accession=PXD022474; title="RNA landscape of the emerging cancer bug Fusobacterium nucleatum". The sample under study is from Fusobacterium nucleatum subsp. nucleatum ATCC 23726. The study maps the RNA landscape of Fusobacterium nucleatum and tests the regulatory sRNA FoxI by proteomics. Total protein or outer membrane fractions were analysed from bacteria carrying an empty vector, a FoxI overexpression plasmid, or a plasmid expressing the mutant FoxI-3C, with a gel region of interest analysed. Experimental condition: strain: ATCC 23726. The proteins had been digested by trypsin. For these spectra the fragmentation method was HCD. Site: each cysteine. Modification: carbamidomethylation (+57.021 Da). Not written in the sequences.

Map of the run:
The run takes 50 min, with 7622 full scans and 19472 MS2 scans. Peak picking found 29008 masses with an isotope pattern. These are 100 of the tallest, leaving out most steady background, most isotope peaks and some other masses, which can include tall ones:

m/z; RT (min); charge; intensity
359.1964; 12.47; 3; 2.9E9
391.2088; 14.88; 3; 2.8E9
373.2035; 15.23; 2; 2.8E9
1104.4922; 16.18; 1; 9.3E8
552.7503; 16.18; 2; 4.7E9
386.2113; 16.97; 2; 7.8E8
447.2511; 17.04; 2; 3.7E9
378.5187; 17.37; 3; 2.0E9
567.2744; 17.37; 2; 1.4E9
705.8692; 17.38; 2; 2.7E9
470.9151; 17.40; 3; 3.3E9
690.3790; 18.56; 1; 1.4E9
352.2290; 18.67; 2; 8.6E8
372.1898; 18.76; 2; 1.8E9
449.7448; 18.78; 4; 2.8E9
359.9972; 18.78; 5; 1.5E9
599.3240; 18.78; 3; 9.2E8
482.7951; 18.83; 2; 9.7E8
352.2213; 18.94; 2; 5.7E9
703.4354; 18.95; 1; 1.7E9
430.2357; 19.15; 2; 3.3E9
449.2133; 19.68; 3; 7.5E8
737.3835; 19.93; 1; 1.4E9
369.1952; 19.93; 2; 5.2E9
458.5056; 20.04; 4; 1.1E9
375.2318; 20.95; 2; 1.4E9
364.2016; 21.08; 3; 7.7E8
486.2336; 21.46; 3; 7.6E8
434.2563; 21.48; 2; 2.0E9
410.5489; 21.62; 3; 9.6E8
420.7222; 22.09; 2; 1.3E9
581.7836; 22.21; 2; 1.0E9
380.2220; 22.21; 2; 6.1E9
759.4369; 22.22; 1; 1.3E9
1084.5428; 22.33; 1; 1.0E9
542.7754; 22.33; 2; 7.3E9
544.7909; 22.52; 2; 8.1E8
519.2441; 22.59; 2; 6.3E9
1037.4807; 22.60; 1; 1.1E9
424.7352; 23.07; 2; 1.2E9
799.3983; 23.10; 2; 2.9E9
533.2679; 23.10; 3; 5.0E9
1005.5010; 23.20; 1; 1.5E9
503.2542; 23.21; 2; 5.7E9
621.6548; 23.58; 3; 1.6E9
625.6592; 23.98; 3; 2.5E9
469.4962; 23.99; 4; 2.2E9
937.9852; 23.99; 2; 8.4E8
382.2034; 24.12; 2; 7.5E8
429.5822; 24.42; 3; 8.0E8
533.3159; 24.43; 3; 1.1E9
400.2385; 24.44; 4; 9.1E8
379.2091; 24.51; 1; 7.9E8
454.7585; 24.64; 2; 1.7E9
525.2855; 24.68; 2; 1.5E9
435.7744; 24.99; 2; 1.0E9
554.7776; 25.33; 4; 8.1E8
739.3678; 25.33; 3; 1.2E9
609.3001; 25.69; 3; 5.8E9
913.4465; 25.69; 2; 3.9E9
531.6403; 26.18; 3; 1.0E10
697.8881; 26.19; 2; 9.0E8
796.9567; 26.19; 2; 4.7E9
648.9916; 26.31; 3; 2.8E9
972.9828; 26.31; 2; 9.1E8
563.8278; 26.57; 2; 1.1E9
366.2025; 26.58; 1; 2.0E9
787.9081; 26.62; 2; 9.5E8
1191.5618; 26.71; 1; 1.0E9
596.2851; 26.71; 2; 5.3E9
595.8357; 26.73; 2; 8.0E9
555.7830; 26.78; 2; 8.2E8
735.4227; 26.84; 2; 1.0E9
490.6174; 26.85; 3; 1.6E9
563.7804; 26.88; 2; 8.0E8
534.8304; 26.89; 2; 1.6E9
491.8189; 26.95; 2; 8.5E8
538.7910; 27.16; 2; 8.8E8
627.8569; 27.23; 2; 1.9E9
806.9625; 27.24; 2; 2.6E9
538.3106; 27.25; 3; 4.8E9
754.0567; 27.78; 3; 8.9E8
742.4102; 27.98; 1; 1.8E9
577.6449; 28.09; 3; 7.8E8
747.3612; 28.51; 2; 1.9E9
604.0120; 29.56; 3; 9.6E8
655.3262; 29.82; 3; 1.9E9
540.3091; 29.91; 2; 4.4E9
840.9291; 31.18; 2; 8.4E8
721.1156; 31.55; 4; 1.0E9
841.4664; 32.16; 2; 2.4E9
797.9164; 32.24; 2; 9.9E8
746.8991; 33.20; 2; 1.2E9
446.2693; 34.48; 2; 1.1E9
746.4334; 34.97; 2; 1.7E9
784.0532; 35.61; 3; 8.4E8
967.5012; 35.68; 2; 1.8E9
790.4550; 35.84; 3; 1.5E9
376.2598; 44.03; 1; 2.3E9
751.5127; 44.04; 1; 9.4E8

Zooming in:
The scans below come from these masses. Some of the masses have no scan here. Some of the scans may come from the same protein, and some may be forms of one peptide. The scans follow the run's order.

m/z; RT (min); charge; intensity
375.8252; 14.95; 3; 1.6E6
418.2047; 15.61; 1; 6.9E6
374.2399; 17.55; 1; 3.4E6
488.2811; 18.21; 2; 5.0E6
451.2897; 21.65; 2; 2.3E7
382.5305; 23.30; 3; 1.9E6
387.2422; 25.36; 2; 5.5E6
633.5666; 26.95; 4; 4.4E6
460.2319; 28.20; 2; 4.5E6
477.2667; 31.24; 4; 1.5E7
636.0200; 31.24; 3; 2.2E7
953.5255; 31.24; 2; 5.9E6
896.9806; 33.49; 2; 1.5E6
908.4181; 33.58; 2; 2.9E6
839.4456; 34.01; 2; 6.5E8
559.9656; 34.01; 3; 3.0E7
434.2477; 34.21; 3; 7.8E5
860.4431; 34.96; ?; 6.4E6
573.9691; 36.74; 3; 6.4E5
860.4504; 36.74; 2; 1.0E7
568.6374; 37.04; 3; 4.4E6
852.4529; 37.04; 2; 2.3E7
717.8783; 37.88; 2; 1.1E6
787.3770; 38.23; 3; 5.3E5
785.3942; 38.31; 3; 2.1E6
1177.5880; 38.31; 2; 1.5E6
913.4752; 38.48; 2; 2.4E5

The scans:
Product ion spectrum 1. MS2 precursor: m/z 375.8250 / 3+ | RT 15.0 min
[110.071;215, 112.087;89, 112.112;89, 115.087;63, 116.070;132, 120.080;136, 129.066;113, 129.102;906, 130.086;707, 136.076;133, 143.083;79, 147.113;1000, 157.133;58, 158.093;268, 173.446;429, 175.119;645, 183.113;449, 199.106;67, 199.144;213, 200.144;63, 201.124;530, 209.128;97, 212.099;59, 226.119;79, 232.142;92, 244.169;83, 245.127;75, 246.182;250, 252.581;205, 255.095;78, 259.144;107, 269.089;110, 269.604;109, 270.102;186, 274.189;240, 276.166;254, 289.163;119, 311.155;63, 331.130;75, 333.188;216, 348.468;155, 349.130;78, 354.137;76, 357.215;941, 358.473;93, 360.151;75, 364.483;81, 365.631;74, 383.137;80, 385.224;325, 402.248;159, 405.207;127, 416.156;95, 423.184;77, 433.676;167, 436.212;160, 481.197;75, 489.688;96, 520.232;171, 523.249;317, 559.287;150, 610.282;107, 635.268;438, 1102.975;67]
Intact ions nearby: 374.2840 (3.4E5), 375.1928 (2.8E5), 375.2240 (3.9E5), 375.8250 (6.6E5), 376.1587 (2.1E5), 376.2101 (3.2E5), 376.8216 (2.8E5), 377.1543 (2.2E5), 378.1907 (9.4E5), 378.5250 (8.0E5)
Call: not identified

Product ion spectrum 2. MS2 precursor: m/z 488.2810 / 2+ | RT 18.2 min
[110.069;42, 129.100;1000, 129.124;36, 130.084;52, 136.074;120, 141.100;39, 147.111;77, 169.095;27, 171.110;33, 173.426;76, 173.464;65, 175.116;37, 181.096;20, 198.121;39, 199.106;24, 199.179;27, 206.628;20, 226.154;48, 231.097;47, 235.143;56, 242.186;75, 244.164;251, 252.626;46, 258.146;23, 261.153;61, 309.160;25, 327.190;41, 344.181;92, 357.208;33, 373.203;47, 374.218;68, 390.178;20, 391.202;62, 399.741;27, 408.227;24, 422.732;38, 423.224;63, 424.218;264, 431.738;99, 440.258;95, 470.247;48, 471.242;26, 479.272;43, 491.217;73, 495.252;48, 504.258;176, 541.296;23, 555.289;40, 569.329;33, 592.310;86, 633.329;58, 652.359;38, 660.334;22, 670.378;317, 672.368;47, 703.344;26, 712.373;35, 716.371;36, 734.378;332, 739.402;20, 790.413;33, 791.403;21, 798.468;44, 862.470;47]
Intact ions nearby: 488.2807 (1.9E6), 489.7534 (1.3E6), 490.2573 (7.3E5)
Call: IKTELM(ox)PK (99%)
Matched peaks: 734.378: y6, 670.378: y6-64, 244.164: y2, 431.738: y7(2+), 344.181: int TEL, 147.111: y1, 242.186: b2, 491.217: int TELM(ox), 423.224: y7-17(2+), 391.202: y3, 633.329: y5, 130.084: y1-17, 226.154: y2-18, 862.470: y7, 798.468: y7-64, 479.272: p-18(2+), 422.732: y7-18(2+), 716.371: y6-18, 569.329: y5-64, 399.741: y7-64(2+)

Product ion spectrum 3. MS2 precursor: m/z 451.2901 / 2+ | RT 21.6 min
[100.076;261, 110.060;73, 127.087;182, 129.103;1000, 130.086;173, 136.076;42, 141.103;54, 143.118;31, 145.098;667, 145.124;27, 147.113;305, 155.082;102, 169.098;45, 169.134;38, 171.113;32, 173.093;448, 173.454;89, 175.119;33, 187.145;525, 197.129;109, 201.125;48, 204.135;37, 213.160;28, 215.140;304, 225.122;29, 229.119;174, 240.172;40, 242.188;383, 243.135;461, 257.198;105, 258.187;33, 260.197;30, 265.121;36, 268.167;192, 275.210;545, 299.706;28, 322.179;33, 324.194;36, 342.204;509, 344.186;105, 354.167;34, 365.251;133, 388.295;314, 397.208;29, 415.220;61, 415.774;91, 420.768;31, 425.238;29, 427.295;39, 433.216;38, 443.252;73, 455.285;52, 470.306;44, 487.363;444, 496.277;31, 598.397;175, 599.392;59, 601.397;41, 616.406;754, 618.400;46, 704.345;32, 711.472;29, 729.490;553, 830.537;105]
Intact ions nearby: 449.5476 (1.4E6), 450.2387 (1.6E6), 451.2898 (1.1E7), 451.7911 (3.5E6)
Call: ATLEVLKK (99%)
Matched peaks: 129.103: y1-18, 616.406: y5, 145.098: a2, 729.490: y6, 275.210: y2, 187.145: int TL-28, 342.204: int LEV, 243.135: int LE, 173.093: b2, 487.363: y4, 242.188: int LK, 388.295: y3, 147.113: y1, 215.140: int TL, 268.167: b3-18, 598.397: y5-18, 229.119: int EV, 130.086: y1-17, 365.251: y6(2+), 197.129: int TL-18, 830.537: y7, 344.186: int TLE, 257.198: y2-18, 155.082: b2-18, 415.774: y7(2+), 443.252: int TLEV, 415.220: b4, 455.285: int LEVL, 201.125: int EV-28, 324.194: int LEV-18, 496.277: b5-18, 225.122: int LE-18, 397.208: b4-18, 711.472: y6-18, 299.706: y5-18(2+), 213.160: int VL

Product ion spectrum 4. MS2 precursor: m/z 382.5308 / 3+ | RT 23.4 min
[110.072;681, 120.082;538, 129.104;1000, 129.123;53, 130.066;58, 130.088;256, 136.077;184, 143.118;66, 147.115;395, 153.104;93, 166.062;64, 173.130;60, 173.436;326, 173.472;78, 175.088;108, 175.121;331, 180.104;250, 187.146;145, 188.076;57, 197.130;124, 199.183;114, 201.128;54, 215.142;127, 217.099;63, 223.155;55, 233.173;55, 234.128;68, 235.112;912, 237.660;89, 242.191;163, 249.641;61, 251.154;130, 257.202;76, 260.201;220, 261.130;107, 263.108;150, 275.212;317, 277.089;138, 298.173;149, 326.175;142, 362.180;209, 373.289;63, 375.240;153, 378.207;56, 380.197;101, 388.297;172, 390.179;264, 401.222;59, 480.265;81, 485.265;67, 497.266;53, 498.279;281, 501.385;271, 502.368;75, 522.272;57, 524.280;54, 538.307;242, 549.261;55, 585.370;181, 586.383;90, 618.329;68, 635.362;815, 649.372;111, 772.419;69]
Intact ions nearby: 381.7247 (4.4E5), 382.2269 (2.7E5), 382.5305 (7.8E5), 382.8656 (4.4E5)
Call: MELHPYTVR (98%)
Matched peaks: 635.362: y5, 110.072: imm. H, 175.121: y1, 538.307: y4, 136.077: imm. Y, 375.240: y3, 380.197: int ELH, 772.419: y6, 618.329: y5-17

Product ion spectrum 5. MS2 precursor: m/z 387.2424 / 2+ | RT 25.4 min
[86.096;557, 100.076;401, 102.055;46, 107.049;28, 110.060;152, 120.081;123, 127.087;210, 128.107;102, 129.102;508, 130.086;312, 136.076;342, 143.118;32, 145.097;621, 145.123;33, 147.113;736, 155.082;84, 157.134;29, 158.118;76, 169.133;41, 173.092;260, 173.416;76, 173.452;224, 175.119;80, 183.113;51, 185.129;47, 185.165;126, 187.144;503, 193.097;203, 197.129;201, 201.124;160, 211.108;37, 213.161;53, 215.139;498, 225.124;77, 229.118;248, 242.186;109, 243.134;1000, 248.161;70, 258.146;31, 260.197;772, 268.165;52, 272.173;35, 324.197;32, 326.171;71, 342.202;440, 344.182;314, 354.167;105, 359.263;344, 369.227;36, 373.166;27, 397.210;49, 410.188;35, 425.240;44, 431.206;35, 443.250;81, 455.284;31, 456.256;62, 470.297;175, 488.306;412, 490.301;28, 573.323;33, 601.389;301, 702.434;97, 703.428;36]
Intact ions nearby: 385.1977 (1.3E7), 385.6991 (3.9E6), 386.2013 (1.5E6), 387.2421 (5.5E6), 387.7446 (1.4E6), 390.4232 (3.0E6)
Against scan 3, this peptide measures about 128.10 Da lighter. Recurring here: that scan's b2 and y1. Shifted by that mass: that scan's y3 to 260.197 (y2 here), y4 to 359.263 (y3 here), y5 to 488.306 (y4 here), y6 to 601.389 (y5 here), y7 to 702.434 (y6 here).
Call: ATLEVLK (99%)
Matched peaks: 260.197: y2, 147.113: y1, 145.097: a2, 86.096: imm. L/I, 129.102: y1-18, 342.202: int LEV, 488.306: y4, 359.263: y3, 344.182: int TLE, 130.086: y1-17, 601.389: y5, 173.092: b2, 470.297: y4-18, 242.186: y2-18, 702.434: y6, 155.082: b2-18, 443.250: int TLEV, 326.171: int TLE-18, 268.165: b3-18, 397.210: b4-18, 102.055: imm. E, 455.284: int LEVL

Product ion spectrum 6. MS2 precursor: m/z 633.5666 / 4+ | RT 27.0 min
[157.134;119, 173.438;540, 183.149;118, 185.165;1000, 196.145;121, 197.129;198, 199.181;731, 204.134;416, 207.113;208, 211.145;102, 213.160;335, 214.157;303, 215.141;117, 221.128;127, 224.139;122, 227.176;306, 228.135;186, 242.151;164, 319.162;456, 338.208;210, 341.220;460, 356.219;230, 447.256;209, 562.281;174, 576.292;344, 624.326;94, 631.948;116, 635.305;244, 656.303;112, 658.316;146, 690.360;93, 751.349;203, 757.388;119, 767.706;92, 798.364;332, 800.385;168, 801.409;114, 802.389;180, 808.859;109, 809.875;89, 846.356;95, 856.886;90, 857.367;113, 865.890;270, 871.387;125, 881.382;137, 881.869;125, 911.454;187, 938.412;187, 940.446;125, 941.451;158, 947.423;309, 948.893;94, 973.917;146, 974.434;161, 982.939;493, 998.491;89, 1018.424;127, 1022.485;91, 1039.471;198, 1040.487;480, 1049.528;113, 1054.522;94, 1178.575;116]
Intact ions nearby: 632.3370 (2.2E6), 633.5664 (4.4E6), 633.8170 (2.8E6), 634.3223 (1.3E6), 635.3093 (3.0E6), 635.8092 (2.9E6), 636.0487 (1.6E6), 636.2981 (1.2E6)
Call: LVQLIAYNDWHETEEKDKN(deam)GK (98%)
Matched peaks: 185.165: a2, 199.181: int LI-28, 982.939: y16(2+), 341.220: b3, 319.162: y3, 204.134: y2, 213.160: b2, 947.423: y15(2+), 227.176: int LI, 214.157: int QL-28, 865.890: y14(2+), 447.256: y4, 751.349: y12(2+), 1039.471: y17(2+), 938.412: y15-18(2+), 228.135: int VQ, 802.389: y7-17, 562.281: y5, 242.151: int QL, 974.434: y16-17(2+), 973.917: y16-18(2+), 658.316: y11(2+), 1178.575: y10, 631.948: y15(3+), 801.409: y7-18, 1049.528: y9, 857.367: y14-17(2+), 808.859: y13(2+), 856.886: y14-18(2+)

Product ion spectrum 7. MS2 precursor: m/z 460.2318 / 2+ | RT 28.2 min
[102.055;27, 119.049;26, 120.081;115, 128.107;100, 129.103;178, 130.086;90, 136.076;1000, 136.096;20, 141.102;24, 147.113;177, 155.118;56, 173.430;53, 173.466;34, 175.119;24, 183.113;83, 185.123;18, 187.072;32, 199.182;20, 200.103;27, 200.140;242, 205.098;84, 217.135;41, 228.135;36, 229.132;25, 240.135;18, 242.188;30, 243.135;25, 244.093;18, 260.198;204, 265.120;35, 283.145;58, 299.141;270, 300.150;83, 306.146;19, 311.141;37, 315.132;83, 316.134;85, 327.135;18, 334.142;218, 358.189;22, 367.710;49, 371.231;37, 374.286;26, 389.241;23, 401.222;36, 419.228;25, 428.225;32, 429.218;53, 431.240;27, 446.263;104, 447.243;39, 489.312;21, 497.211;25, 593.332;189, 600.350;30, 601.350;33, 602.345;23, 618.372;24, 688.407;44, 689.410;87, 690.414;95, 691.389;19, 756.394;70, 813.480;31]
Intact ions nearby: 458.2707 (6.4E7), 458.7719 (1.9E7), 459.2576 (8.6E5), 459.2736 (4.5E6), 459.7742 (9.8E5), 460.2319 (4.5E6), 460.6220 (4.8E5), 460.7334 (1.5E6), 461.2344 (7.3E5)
Call: YYFGELK (99%)
Matched peaks: 136.076: imm. Y, 299.141: a2, 334.142: int FGE, 260.198: y2, 593.332: y5, 129.103: y1-18, 147.113: y1, 120.081: imm. F, 446.263: y4, 130.086: y1-17, 205.098: int FG, 756.394: y6, 283.145: int YF-28, 311.141: int YF, 371.231: y3-18, 187.072: int GE, 242.188: y2-18, 102.055: imm. E, 243.135: int EL, 389.241: y3, 327.135: b2

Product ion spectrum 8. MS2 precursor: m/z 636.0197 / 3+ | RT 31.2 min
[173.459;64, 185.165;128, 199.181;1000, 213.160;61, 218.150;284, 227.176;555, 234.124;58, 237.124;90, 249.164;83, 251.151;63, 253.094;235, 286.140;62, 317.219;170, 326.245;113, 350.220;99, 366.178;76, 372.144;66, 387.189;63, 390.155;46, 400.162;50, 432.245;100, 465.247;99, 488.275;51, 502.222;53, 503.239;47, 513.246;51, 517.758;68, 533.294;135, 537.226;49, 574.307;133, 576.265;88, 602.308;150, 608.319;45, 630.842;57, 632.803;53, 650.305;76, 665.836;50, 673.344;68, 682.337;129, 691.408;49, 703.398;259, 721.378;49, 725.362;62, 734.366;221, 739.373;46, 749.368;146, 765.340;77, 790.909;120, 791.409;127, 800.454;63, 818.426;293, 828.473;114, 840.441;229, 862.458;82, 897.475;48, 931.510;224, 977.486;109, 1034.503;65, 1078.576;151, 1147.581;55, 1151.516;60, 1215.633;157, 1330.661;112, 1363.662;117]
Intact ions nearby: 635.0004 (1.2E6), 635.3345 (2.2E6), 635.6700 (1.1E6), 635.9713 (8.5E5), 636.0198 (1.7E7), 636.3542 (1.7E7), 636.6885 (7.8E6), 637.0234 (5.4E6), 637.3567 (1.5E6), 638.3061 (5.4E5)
Call: LIVIHDHFLDGLTDVAK (99%)
Matched peaks: 199.181: a2, 227.176: b2, 818.426: y8, 218.150: y2, 703.398: y7, 253.094: int HD, 840.441: y15(2+), 931.510: y9, 734.366: y13(2+), 317.219: y3, 1215.633: y11, 1078.576: y10, 533.294: y5, 185.165: int IV-28, 791.409: y14(2+) isotope, 790.909: y14(2+), 828.473: b7, 326.245: b3, 1330.661: y12, 432.245: y4, 350.220: int VIH, 465.247: int VIHD, 366.178: int IHD, 251.151: int IH, 387.189: int DGLT, 725.362: y13-18(2+), 286.140: int LDG, 213.160: int IV, 630.842: b11(2+), 488.275: b8(2+), 513.246: int DHFL, 665.836: y12(2+), 400.162: int DHF, 691.408: b6, 503.239: int IHDH, 390.155: int HDH, 608.319: y11(2+)

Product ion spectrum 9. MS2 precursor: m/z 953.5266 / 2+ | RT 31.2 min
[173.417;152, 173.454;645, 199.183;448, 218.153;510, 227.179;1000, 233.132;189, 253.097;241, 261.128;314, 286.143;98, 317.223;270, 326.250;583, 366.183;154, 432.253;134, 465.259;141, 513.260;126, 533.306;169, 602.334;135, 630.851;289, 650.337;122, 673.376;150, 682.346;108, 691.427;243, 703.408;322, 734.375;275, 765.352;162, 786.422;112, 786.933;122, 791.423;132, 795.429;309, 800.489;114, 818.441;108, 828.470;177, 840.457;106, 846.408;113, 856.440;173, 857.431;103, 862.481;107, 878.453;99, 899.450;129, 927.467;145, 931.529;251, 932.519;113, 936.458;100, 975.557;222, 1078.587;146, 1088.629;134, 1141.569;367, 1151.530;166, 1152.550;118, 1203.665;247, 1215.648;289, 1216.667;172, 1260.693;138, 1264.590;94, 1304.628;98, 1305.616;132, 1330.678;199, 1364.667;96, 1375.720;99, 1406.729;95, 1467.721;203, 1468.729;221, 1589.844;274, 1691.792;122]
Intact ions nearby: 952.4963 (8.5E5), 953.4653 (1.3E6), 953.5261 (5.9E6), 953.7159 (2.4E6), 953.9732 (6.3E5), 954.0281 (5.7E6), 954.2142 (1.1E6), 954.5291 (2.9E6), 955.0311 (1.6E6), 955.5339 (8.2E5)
The same neutral mass as scan 8, at another charge and at about the same time. Shared peaks include scan 8's y7, y8, y9, y10, y11, y12, y13(2+) and y15(2+).
Call: LIVIHDHFLDGLTDVAK (99%)
Matched peaks: 227.179: b2, 326.250: b3, 218.153: y2, 199.183: a2, 703.408: y7, 795.429: b14(2+), 1215.648: y11, 630.851: b11(2+), 734.375: y13(2+), 1589.844: b14, 317.223: y3, 931.529: y9, 1203.665: b10, 691.427: b6, 253.097: int HD, 975.557: b8, 1468.729: y13 isotope, 1467.721: y13, 1330.678: y12, 828.470: b7, 533.306: y5, 366.183: int IHD, 1078.587: y10, 1260.693: b11, 602.334: b10(2+), 432.253: y4, 1088.629: b9, 800.489: a7, 786.422: b14-18(2+), 818.441: y8, 840.457: y15(2+), 286.143: int LDG

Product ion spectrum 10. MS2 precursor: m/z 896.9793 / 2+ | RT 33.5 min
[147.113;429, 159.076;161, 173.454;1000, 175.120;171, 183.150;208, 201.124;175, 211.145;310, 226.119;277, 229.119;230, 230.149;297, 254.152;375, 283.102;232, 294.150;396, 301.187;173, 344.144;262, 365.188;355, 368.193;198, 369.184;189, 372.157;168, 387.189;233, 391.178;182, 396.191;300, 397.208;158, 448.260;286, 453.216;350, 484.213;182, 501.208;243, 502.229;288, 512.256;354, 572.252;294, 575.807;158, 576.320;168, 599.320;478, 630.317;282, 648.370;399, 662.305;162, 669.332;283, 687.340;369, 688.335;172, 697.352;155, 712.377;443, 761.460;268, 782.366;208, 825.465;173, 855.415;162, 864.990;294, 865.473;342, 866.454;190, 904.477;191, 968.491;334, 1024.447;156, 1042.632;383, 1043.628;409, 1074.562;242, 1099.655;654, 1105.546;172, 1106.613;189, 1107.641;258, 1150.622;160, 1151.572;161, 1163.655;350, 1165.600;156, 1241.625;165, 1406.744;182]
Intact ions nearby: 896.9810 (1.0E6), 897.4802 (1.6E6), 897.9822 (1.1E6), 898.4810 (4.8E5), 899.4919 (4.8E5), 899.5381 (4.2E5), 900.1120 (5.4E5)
Call: GTLDDKGPAIISLFAM(ox)K (99%)
Matched peaks: 1099.655: y11-64, 712.377: y6, 147.113: y1, 1043.628: y10-64 isotope, 648.370: y6-64, 294.150: y2, 1042.632: y10-64, 254.152: b3-18, 687.340: b7, 365.188: y3, 512.256: y4, 1163.655: y11, 968.491: b10, 230.149: y2-64, 448.260: y4-64, 669.332: b7-18, 630.317: b6, 226.119: int GPA, 761.460: y7-64, 344.144: int LDD, 387.189: b4, 1106.613: y10, 1406.744: y13, 484.213: b5-18, 825.465: y7, 301.187: y3-64, 855.415: b9, 1151.572: b12-17, 159.076: b2, 1150.622: b12-18, 575.807: b12-18(2+)

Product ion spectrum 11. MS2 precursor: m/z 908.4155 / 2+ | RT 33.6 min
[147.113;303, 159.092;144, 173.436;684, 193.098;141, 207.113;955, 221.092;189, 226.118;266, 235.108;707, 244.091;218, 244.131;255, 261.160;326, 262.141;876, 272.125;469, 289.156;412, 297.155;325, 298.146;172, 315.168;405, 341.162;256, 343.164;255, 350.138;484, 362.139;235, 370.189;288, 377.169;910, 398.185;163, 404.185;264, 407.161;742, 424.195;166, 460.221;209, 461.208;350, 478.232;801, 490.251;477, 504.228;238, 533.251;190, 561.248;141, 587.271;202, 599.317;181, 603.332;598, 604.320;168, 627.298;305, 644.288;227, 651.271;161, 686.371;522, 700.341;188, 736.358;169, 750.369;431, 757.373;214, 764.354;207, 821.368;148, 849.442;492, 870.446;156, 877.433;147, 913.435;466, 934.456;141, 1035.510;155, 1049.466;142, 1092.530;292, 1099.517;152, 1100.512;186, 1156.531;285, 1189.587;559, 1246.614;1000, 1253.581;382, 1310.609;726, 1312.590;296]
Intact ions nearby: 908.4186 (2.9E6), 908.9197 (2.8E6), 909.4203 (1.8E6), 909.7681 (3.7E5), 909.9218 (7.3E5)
Call: YADGVGPGWYM(ox)LIDDK (99%)
Matched peaks: 1246.614: y11-64, 207.113: a2, 377.169: y3, 262.141: y2, 407.161: b4, 1310.609: y11, 235.108: b2, 603.332: y5, 1189.587: y10-64, 686.371: y6-64, 849.442: y7-64, 350.138: b3, 490.251: y4, 272.125: int DGV, 913.435: y7, 750.369: y6, 1253.581: y10, 627.298: y10(2+), 147.113: y1, 1156.531: y9, 341.162: int PGW, 343.164: int ADGV, 244.131: y2-18, 504.228: int PGWY, 244.091: int ADG, 1100.512: y8 isotope, 398.185: int GPGW, 1035.510: y8-64, 1099.517: y8, 159.092: imm. W

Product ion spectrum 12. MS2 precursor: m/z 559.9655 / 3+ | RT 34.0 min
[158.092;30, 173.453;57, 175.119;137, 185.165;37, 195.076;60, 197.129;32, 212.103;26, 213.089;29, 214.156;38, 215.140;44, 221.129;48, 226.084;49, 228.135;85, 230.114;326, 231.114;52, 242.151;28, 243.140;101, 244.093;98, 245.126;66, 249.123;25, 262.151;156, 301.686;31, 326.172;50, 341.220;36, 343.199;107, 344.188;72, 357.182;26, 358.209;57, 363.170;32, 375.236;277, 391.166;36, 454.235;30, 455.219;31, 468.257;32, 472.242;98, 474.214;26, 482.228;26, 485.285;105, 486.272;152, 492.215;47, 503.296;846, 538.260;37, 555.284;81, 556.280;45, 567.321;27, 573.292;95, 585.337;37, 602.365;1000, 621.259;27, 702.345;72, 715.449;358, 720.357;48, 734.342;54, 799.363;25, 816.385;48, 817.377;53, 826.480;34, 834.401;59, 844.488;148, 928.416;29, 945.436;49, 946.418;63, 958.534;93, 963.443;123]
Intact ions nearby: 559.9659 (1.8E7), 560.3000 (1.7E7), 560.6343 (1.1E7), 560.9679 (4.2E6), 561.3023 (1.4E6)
Call: TQLETFNELVQLSR (99%)
Matched peaks: 602.365: y5, 503.296: y4, 715.449: y6, 230.114: b2, 375.236: y3, 262.151: y2, 486.272: y4-17, 844.488: y7, 175.119: y1, 963.443: b8, 343.199: b3, 485.285: y4-18, 472.242: b4, 244.093: int NE, 573.292: b5, 958.534: y8, 228.135: int VQ, 555.284: b5-18, 702.345: b6-18, 245.126: y2-17, 946.418: b8-17, 834.401: b7, 358.209: y3-17, 817.377: b7-17, 231.114: int TF-18, 326.172: b3-17, 226.084: int NE-18, 945.436: b8-18, 221.129: int TF-28, 816.385: b7-18, 720.357: b6, 214.156: int QL-28, 585.337: y5-17, 341.220: int LVQ, 826.480: y7-18, 363.170: int TFN, 301.686: y5(2+), 455.219: b4-17, 454.235: b4-18, 158.092: y1-17, 213.089: b2-17, 242.151: int QL, 212.103: b2-18, 249.123: int TF

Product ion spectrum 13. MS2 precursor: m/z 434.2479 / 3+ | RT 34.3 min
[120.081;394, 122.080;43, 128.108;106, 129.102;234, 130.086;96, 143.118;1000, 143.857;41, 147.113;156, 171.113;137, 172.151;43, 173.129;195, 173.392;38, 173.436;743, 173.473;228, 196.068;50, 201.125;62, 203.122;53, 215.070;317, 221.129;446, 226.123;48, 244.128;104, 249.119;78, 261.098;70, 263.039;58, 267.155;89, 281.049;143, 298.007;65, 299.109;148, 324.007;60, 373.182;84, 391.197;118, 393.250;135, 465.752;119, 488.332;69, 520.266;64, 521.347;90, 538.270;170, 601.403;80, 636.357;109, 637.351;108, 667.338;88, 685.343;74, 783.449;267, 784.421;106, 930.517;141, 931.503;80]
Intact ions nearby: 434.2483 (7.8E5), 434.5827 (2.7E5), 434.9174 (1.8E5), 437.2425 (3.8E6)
Call: GLVTFFDKFVK (99%)
Matched peaks: 143.118: a2, 120.081: imm. F, 783.449: y6, 129.102: y1-18, 538.270: int FFDK, 147.113: y1, 930.517: y7, 171.113: b2, 393.250: y3, 465.752: y7(2+), 391.197: int FDK, 130.086: y1-17, 521.347: y4

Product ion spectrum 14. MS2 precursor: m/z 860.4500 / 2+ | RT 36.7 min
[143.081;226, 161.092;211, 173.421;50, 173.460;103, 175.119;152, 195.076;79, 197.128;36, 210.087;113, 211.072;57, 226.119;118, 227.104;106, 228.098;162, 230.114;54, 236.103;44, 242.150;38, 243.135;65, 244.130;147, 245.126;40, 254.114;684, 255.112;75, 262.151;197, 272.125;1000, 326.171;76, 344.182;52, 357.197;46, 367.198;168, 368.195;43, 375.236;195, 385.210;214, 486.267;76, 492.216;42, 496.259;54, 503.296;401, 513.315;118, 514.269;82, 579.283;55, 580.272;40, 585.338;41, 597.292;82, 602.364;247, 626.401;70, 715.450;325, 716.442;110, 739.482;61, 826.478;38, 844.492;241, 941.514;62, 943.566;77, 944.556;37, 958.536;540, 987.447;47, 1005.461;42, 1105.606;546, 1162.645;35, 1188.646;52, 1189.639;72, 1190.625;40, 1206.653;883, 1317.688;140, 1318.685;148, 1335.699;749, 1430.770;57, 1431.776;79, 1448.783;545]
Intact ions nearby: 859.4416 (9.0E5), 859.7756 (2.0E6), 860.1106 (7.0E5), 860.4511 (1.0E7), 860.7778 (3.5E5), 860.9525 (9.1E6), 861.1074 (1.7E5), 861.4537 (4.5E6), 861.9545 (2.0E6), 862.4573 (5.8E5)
Against scan 12, this peptide measures about 42.01 Da heavier. Recurring here: scan 12's y1, y2, y3, y4, y5, y6, y7 and y8. Shifted by that mass: scan 12's b2 to 272.125, b3 to 385.210, b8 to 1005.461.
Call: (ac)-TQLETFNELVQLSR (80%)
Matched peaks: 272.125: b2, 1206.653: y10, 1335.699: y11, 254.114: b2-18, 1105.606: y9, 1448.783: y12, 958.536: y8, 503.296: y4, 715.450: y6, 602.364: y5, 844.492: y7, 385.210: b3, 262.151: y2, 375.236: y3, 367.198: b3-18, 175.119: y1, 1318.685: y11-18 isotope, 244.130: a2, 1317.688: y11-18, 597.292: b5-18, 1431.776: y12-18 isotope, 486.267: y4-17, 326.171: int LET-18, 243.135: int LE, 941.514: y8-17, 1430.770: y12-18, 344.182: int LET, 1188.646: y10-18, 987.447: b8-18, 1005.461: b8, 585.338: y5-17, 245.126: y2-17, 826.478: y7-18, 242.150: int QL

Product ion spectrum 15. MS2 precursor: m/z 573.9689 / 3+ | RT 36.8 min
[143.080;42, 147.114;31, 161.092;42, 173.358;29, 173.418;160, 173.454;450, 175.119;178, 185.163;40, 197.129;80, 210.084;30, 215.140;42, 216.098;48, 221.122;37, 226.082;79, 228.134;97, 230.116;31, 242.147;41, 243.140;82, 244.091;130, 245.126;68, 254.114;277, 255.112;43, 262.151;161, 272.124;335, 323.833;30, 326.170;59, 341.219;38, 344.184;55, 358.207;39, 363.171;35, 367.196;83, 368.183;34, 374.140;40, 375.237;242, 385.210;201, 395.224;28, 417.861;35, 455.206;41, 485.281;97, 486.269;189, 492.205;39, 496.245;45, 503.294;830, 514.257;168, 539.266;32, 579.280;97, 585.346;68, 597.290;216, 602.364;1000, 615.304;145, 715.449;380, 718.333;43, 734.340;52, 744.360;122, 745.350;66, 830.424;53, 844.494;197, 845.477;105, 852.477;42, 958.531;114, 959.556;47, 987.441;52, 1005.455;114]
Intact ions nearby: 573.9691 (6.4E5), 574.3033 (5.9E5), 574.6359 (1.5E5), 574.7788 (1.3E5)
Relative to scan 12, this peptide measures about 42.01 Da heavier. The peaks in common include that scan's y1, y2, y3, y4, y5, y6, y7 and y8. Moved by the same mass: that scan's b2 to 272.124, b3 to 385.210, b4 to 514.257, b5 to 615.304, b8 to 1005.455.
Call: (ac)-TQLETFNELVQLSR (90%)
Matched peaks: 602.364: y5, 503.294: y4, 715.449: y6, 272.124: b2, 254.114: b2-18, 375.237: y3, 597.290: b5-18, 385.210: b3, 844.494: y7, 486.269: y4-17, 175.119: y1, 514.257: b4, 262.151: y2, 615.304: b5, 244.091: int NE, 744.360: b6-18, 958.531: y8, 1005.455: b8, 485.281: y4-18, 228.134: int VQ, 367.196: b3-18, 226.082: int NE-18, 245.126: y2-17, 585.346: y5-17, 745.350: b6-17, 326.170: int LET-18, 344.184: int LET, 987.441: b8-18, 216.098: int NE-28, 496.245: b4-18, 358.207: y3-17, 341.219: int LVQ, 368.183: b3-17

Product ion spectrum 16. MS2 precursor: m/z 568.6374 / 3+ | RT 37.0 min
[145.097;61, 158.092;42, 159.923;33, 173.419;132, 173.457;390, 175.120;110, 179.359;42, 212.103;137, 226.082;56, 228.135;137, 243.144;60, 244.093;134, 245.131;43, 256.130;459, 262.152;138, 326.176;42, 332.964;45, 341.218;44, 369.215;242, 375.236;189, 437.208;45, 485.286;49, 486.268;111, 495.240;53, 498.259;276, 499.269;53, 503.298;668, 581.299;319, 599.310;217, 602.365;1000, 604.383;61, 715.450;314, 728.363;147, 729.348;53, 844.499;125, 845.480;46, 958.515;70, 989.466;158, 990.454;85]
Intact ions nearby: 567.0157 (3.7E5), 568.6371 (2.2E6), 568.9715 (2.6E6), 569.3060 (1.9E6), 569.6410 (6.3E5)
Against scan 12, this peptide measures about 26.02 Da heavier. Shared peaks include that scan's y1, y2, y3, y4, y5, y6 and y7. Shifted by that mass: scan 12's b2 to 256.130, b3 to 369.215, b4 to 498.259, b5 to 599.310, b8 to 989.466.
Call: (+26)-TQLETFNELVQLSR (90%)
Matched peaks: 602.365: y5, 503.298: y4, 256.130: b2, 581.299: b5-18, 715.450: y6, 498.259: b4, 369.215: b3, 599.310: b5, 375.236: y3, 989.466: b8, 728.363: b6-18, 262.152: y2, 228.135: a2, 244.093: int NE, 844.499: y7, 486.268: y4-17, 175.120: y1, 243.144: y4-18(2+), 226.082: int NE-18, 729.348: b6-17, 485.286: y4-18, 341.218: a3, 158.092: y1-17

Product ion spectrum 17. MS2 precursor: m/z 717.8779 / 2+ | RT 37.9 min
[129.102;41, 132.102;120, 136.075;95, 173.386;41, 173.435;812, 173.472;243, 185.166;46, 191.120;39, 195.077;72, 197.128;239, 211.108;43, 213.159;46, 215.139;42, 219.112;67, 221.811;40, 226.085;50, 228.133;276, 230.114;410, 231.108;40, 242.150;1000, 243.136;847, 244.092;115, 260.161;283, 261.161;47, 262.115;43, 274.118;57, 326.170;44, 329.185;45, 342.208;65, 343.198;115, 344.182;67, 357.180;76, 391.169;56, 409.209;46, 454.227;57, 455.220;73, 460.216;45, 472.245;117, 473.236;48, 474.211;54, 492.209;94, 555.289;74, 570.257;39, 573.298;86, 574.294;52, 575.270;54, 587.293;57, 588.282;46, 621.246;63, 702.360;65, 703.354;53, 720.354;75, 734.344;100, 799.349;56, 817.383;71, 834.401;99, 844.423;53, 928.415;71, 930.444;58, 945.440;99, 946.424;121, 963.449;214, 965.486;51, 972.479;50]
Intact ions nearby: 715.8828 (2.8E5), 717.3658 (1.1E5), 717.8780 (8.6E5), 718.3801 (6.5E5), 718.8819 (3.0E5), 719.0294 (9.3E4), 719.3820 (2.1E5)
Relative to scan 12, the neutral mass is about 243.13 Da lighter. Shared peaks include that scan's b2, b3, b4, b5, b6, b7 and b8. Moved by the same mass: that scan's y3 to 132.102 (y1 here), y4 to 260.161 (y2 here).
Call: TQLETFNELVQL (99%)
Matched peaks: 242.150: y2-18, 243.136: y2-17, 230.114: b2, 260.161: y2, 963.449: b8, 946.424: b8-17, 132.102: y1, 472.245: b4, 343.198: b3, 834.401: b7, 945.440: b8-18, 492.209: int ETFN, 573.298: b5, 357.180: int NEL, 720.354: b6, 455.220: b4-17, 817.383: b7-17, 344.182: int LET, 342.208: y3-17, 454.227: b4-18, 326.170: b3-17

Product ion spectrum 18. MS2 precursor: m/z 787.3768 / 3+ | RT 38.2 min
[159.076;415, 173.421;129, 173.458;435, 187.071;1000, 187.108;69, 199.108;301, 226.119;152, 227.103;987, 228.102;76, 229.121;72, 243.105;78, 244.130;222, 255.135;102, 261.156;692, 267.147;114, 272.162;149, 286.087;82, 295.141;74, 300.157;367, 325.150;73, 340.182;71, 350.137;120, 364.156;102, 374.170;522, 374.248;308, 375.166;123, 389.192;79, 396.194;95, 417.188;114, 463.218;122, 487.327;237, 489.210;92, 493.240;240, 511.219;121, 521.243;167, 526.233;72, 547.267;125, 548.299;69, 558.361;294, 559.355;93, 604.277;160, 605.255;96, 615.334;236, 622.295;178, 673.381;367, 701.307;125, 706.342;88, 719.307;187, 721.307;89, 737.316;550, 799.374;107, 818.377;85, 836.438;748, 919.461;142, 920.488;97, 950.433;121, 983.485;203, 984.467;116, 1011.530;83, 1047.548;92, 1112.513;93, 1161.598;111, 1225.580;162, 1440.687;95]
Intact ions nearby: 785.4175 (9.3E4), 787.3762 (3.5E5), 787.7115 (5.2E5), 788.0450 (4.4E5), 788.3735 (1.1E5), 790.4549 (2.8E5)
Call: DALPEFFTDVNQM(ox)YDALLNK (90%)
Matched peaks: 187.071: b2, 836.438: y7, 261.156: y2, 737.316: int PEFFTD, 374.170: int PEF, 159.076: a2, 673.381: y6, 300.157: b3, 558.361: y5, 487.327: y4, 244.130: y2-17, 983.485: y8, 521.243: int PEFF, 1225.580: y10, 272.162: a3, 547.267: y9-18(2+), 463.218: int FTDV, 511.219: int FFTD, 350.137: int YDA, 1161.598: y10-64, 396.194: int FFT, 1047.548: y9-64, 489.210: int VNQM(ox)

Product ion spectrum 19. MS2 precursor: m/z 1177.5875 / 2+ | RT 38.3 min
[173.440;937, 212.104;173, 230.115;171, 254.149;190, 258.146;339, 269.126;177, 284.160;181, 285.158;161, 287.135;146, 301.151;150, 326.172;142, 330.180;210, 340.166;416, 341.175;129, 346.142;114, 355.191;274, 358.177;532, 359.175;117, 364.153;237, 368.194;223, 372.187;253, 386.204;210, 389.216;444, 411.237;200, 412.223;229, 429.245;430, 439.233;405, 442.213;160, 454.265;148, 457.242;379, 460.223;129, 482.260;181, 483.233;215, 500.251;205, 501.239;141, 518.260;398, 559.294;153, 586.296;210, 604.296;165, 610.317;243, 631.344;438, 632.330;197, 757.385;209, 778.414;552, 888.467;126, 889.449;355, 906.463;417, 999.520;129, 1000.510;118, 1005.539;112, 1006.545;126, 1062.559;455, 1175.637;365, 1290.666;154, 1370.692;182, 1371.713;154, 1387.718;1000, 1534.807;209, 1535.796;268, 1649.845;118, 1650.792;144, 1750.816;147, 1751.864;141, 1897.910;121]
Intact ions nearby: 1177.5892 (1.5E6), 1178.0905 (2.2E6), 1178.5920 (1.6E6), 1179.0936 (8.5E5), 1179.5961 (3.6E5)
Call: AGATGVFTDFPDLGVQFLENQK (98%)
Matched peaks: 1387.718: y12, 778.414: y6, 358.177: b5, 1062.559: y9, 389.216: y3, 631.344: y5, 429.245: a6, 906.463: y7, 340.166: b5-18, 439.233: b6-18, 518.260: y4, 457.242: b6, 1175.637: y10, 889.449: y7-17, 258.146: y2-17, 372.187: y3-17, 610.317: int PDLGVQ, 364.153: int FTD, 330.180: a5, 586.296: b7-18, 1534.807: y13, 500.251: y4-18, 1370.692: y12-17, 482.260: int PDLGV, 212.104: int GAT-18, 230.115: int GAT, 285.158: int GVQ, 1290.666: y11, 301.151: b4, 287.135: int GATG, 326.172: int PDL, 501.239: y4-17, 888.467: y7-18, 1006.545: y8 isotope, 1897.910: y16, 1649.845: y14, 346.142: int FTD-18, 1005.539: y8

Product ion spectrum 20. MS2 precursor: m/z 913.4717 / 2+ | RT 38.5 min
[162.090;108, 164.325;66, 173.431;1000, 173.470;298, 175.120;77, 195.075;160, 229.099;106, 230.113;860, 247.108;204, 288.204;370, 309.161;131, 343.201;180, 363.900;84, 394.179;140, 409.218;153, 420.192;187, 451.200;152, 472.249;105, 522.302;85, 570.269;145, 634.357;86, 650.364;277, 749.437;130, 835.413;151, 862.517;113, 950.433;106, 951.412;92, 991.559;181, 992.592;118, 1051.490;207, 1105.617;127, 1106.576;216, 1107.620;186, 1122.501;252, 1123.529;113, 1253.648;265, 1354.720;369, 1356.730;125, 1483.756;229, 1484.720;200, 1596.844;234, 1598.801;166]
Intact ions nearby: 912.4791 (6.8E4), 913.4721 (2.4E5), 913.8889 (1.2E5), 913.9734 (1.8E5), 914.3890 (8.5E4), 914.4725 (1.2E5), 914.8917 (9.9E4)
Compared with scan 12, the neutral mass is about 148.05 Da heavier. Recurring here: scan 12's b2, b3 and b4. Shifted by that mass: that scan's y8 to 1106.576 (y9 here).
Call: TQLETFN(deam)ELVQLSRF (98%)
Matched peaks: 230.113: b2, 1354.720: y11, 650.364: y5, 1253.648: y10, 1596.844: y13, 1483.756: y12, 1106.576: y9, 991.559: y8, 343.201: b3, 409.218: y3, 749.437: y6, 862.517: y7, 472.249: b4, 522.302: y4

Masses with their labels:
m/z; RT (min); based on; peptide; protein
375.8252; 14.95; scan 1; unknown; -
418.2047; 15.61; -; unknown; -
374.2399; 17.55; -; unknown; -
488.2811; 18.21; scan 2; IKTELM(ox)PK; glpQ
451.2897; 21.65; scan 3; ATLEVLKK; glpQ
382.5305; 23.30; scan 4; MELHPYTVR; glpQ
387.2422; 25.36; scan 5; ATLEVLK; glpQ
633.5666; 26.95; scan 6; LVQLIAYNDWHETEEKDKN(deam)GK; glpQ
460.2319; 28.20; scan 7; YYFGELK; pepD2
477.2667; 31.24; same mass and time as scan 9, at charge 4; LIVIHDHFLDGLTDVAK; glpQ
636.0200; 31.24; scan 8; LIVIHDHFLDGLTDVAK; glpQ
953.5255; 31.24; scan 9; LIVIHDHFLDGLTDVAK; glpQ
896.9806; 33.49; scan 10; GTLDDKGPAIISLFAM(ox)K; pepD2
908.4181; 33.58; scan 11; YADGVGPGWYM(ox)LIDDK; glpQ
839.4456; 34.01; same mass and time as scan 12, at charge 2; TQLETFNELVQLSR; hgdB
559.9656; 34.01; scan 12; TQLETFNELVQLSR; hgdB
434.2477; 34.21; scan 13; GLVTFFDKFVK; pepD2
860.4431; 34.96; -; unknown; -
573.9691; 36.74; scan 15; (ac)-TQLETFNELVQLSR; hgdB
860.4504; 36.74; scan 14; (ac)-TQLETFNELVQLSR (uncertain); hgdB, if the peptide is right
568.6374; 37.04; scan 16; (+26)-TQLETFNELVQLSR; hgdB
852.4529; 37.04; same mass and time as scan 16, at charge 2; (+26)-TQLETFNELVQLSR; hgdB
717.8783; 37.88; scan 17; TQLETFNELVQL; hgdB
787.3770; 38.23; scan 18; DALPEFFTDVNQM(ox)YDALLNK; glpQ
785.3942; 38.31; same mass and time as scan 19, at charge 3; AGATGVFTDFPDLGVQFLENQK; glpQ
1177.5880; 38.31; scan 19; AGATGVFTDFPDLGVQFLENQK; glpQ
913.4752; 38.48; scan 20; TQLETFN(deam)ELVQLSRF; hgdB

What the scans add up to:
- Scans 2, 3, 4, 5, 6, 8, 9, 11, 18 and 19: 9 peptides of glycerophosphodiester phosphodiesterase (glpQ, D5REY0). These scans cover residues 68-84, 182-189, 212-219, 226-246, 267-282, 303-311 and 313-354 of its 357 residues.
- Scans 7, 10 and 13: 3 peptides of Putative dipeptidase (pepD2, D5RFX7). These scans cover residues 111-127, 157-163 and 283-293 of its 452 residues.
- Scans 12, 15, 16, 17 and 20: 3 peptides of 2-hydroxyglutaryl-CoA dehydratase D-component (hgdB, D5RC19). These scans cover residues 368-382 of its 382 residues. Scan 14 may belong here too.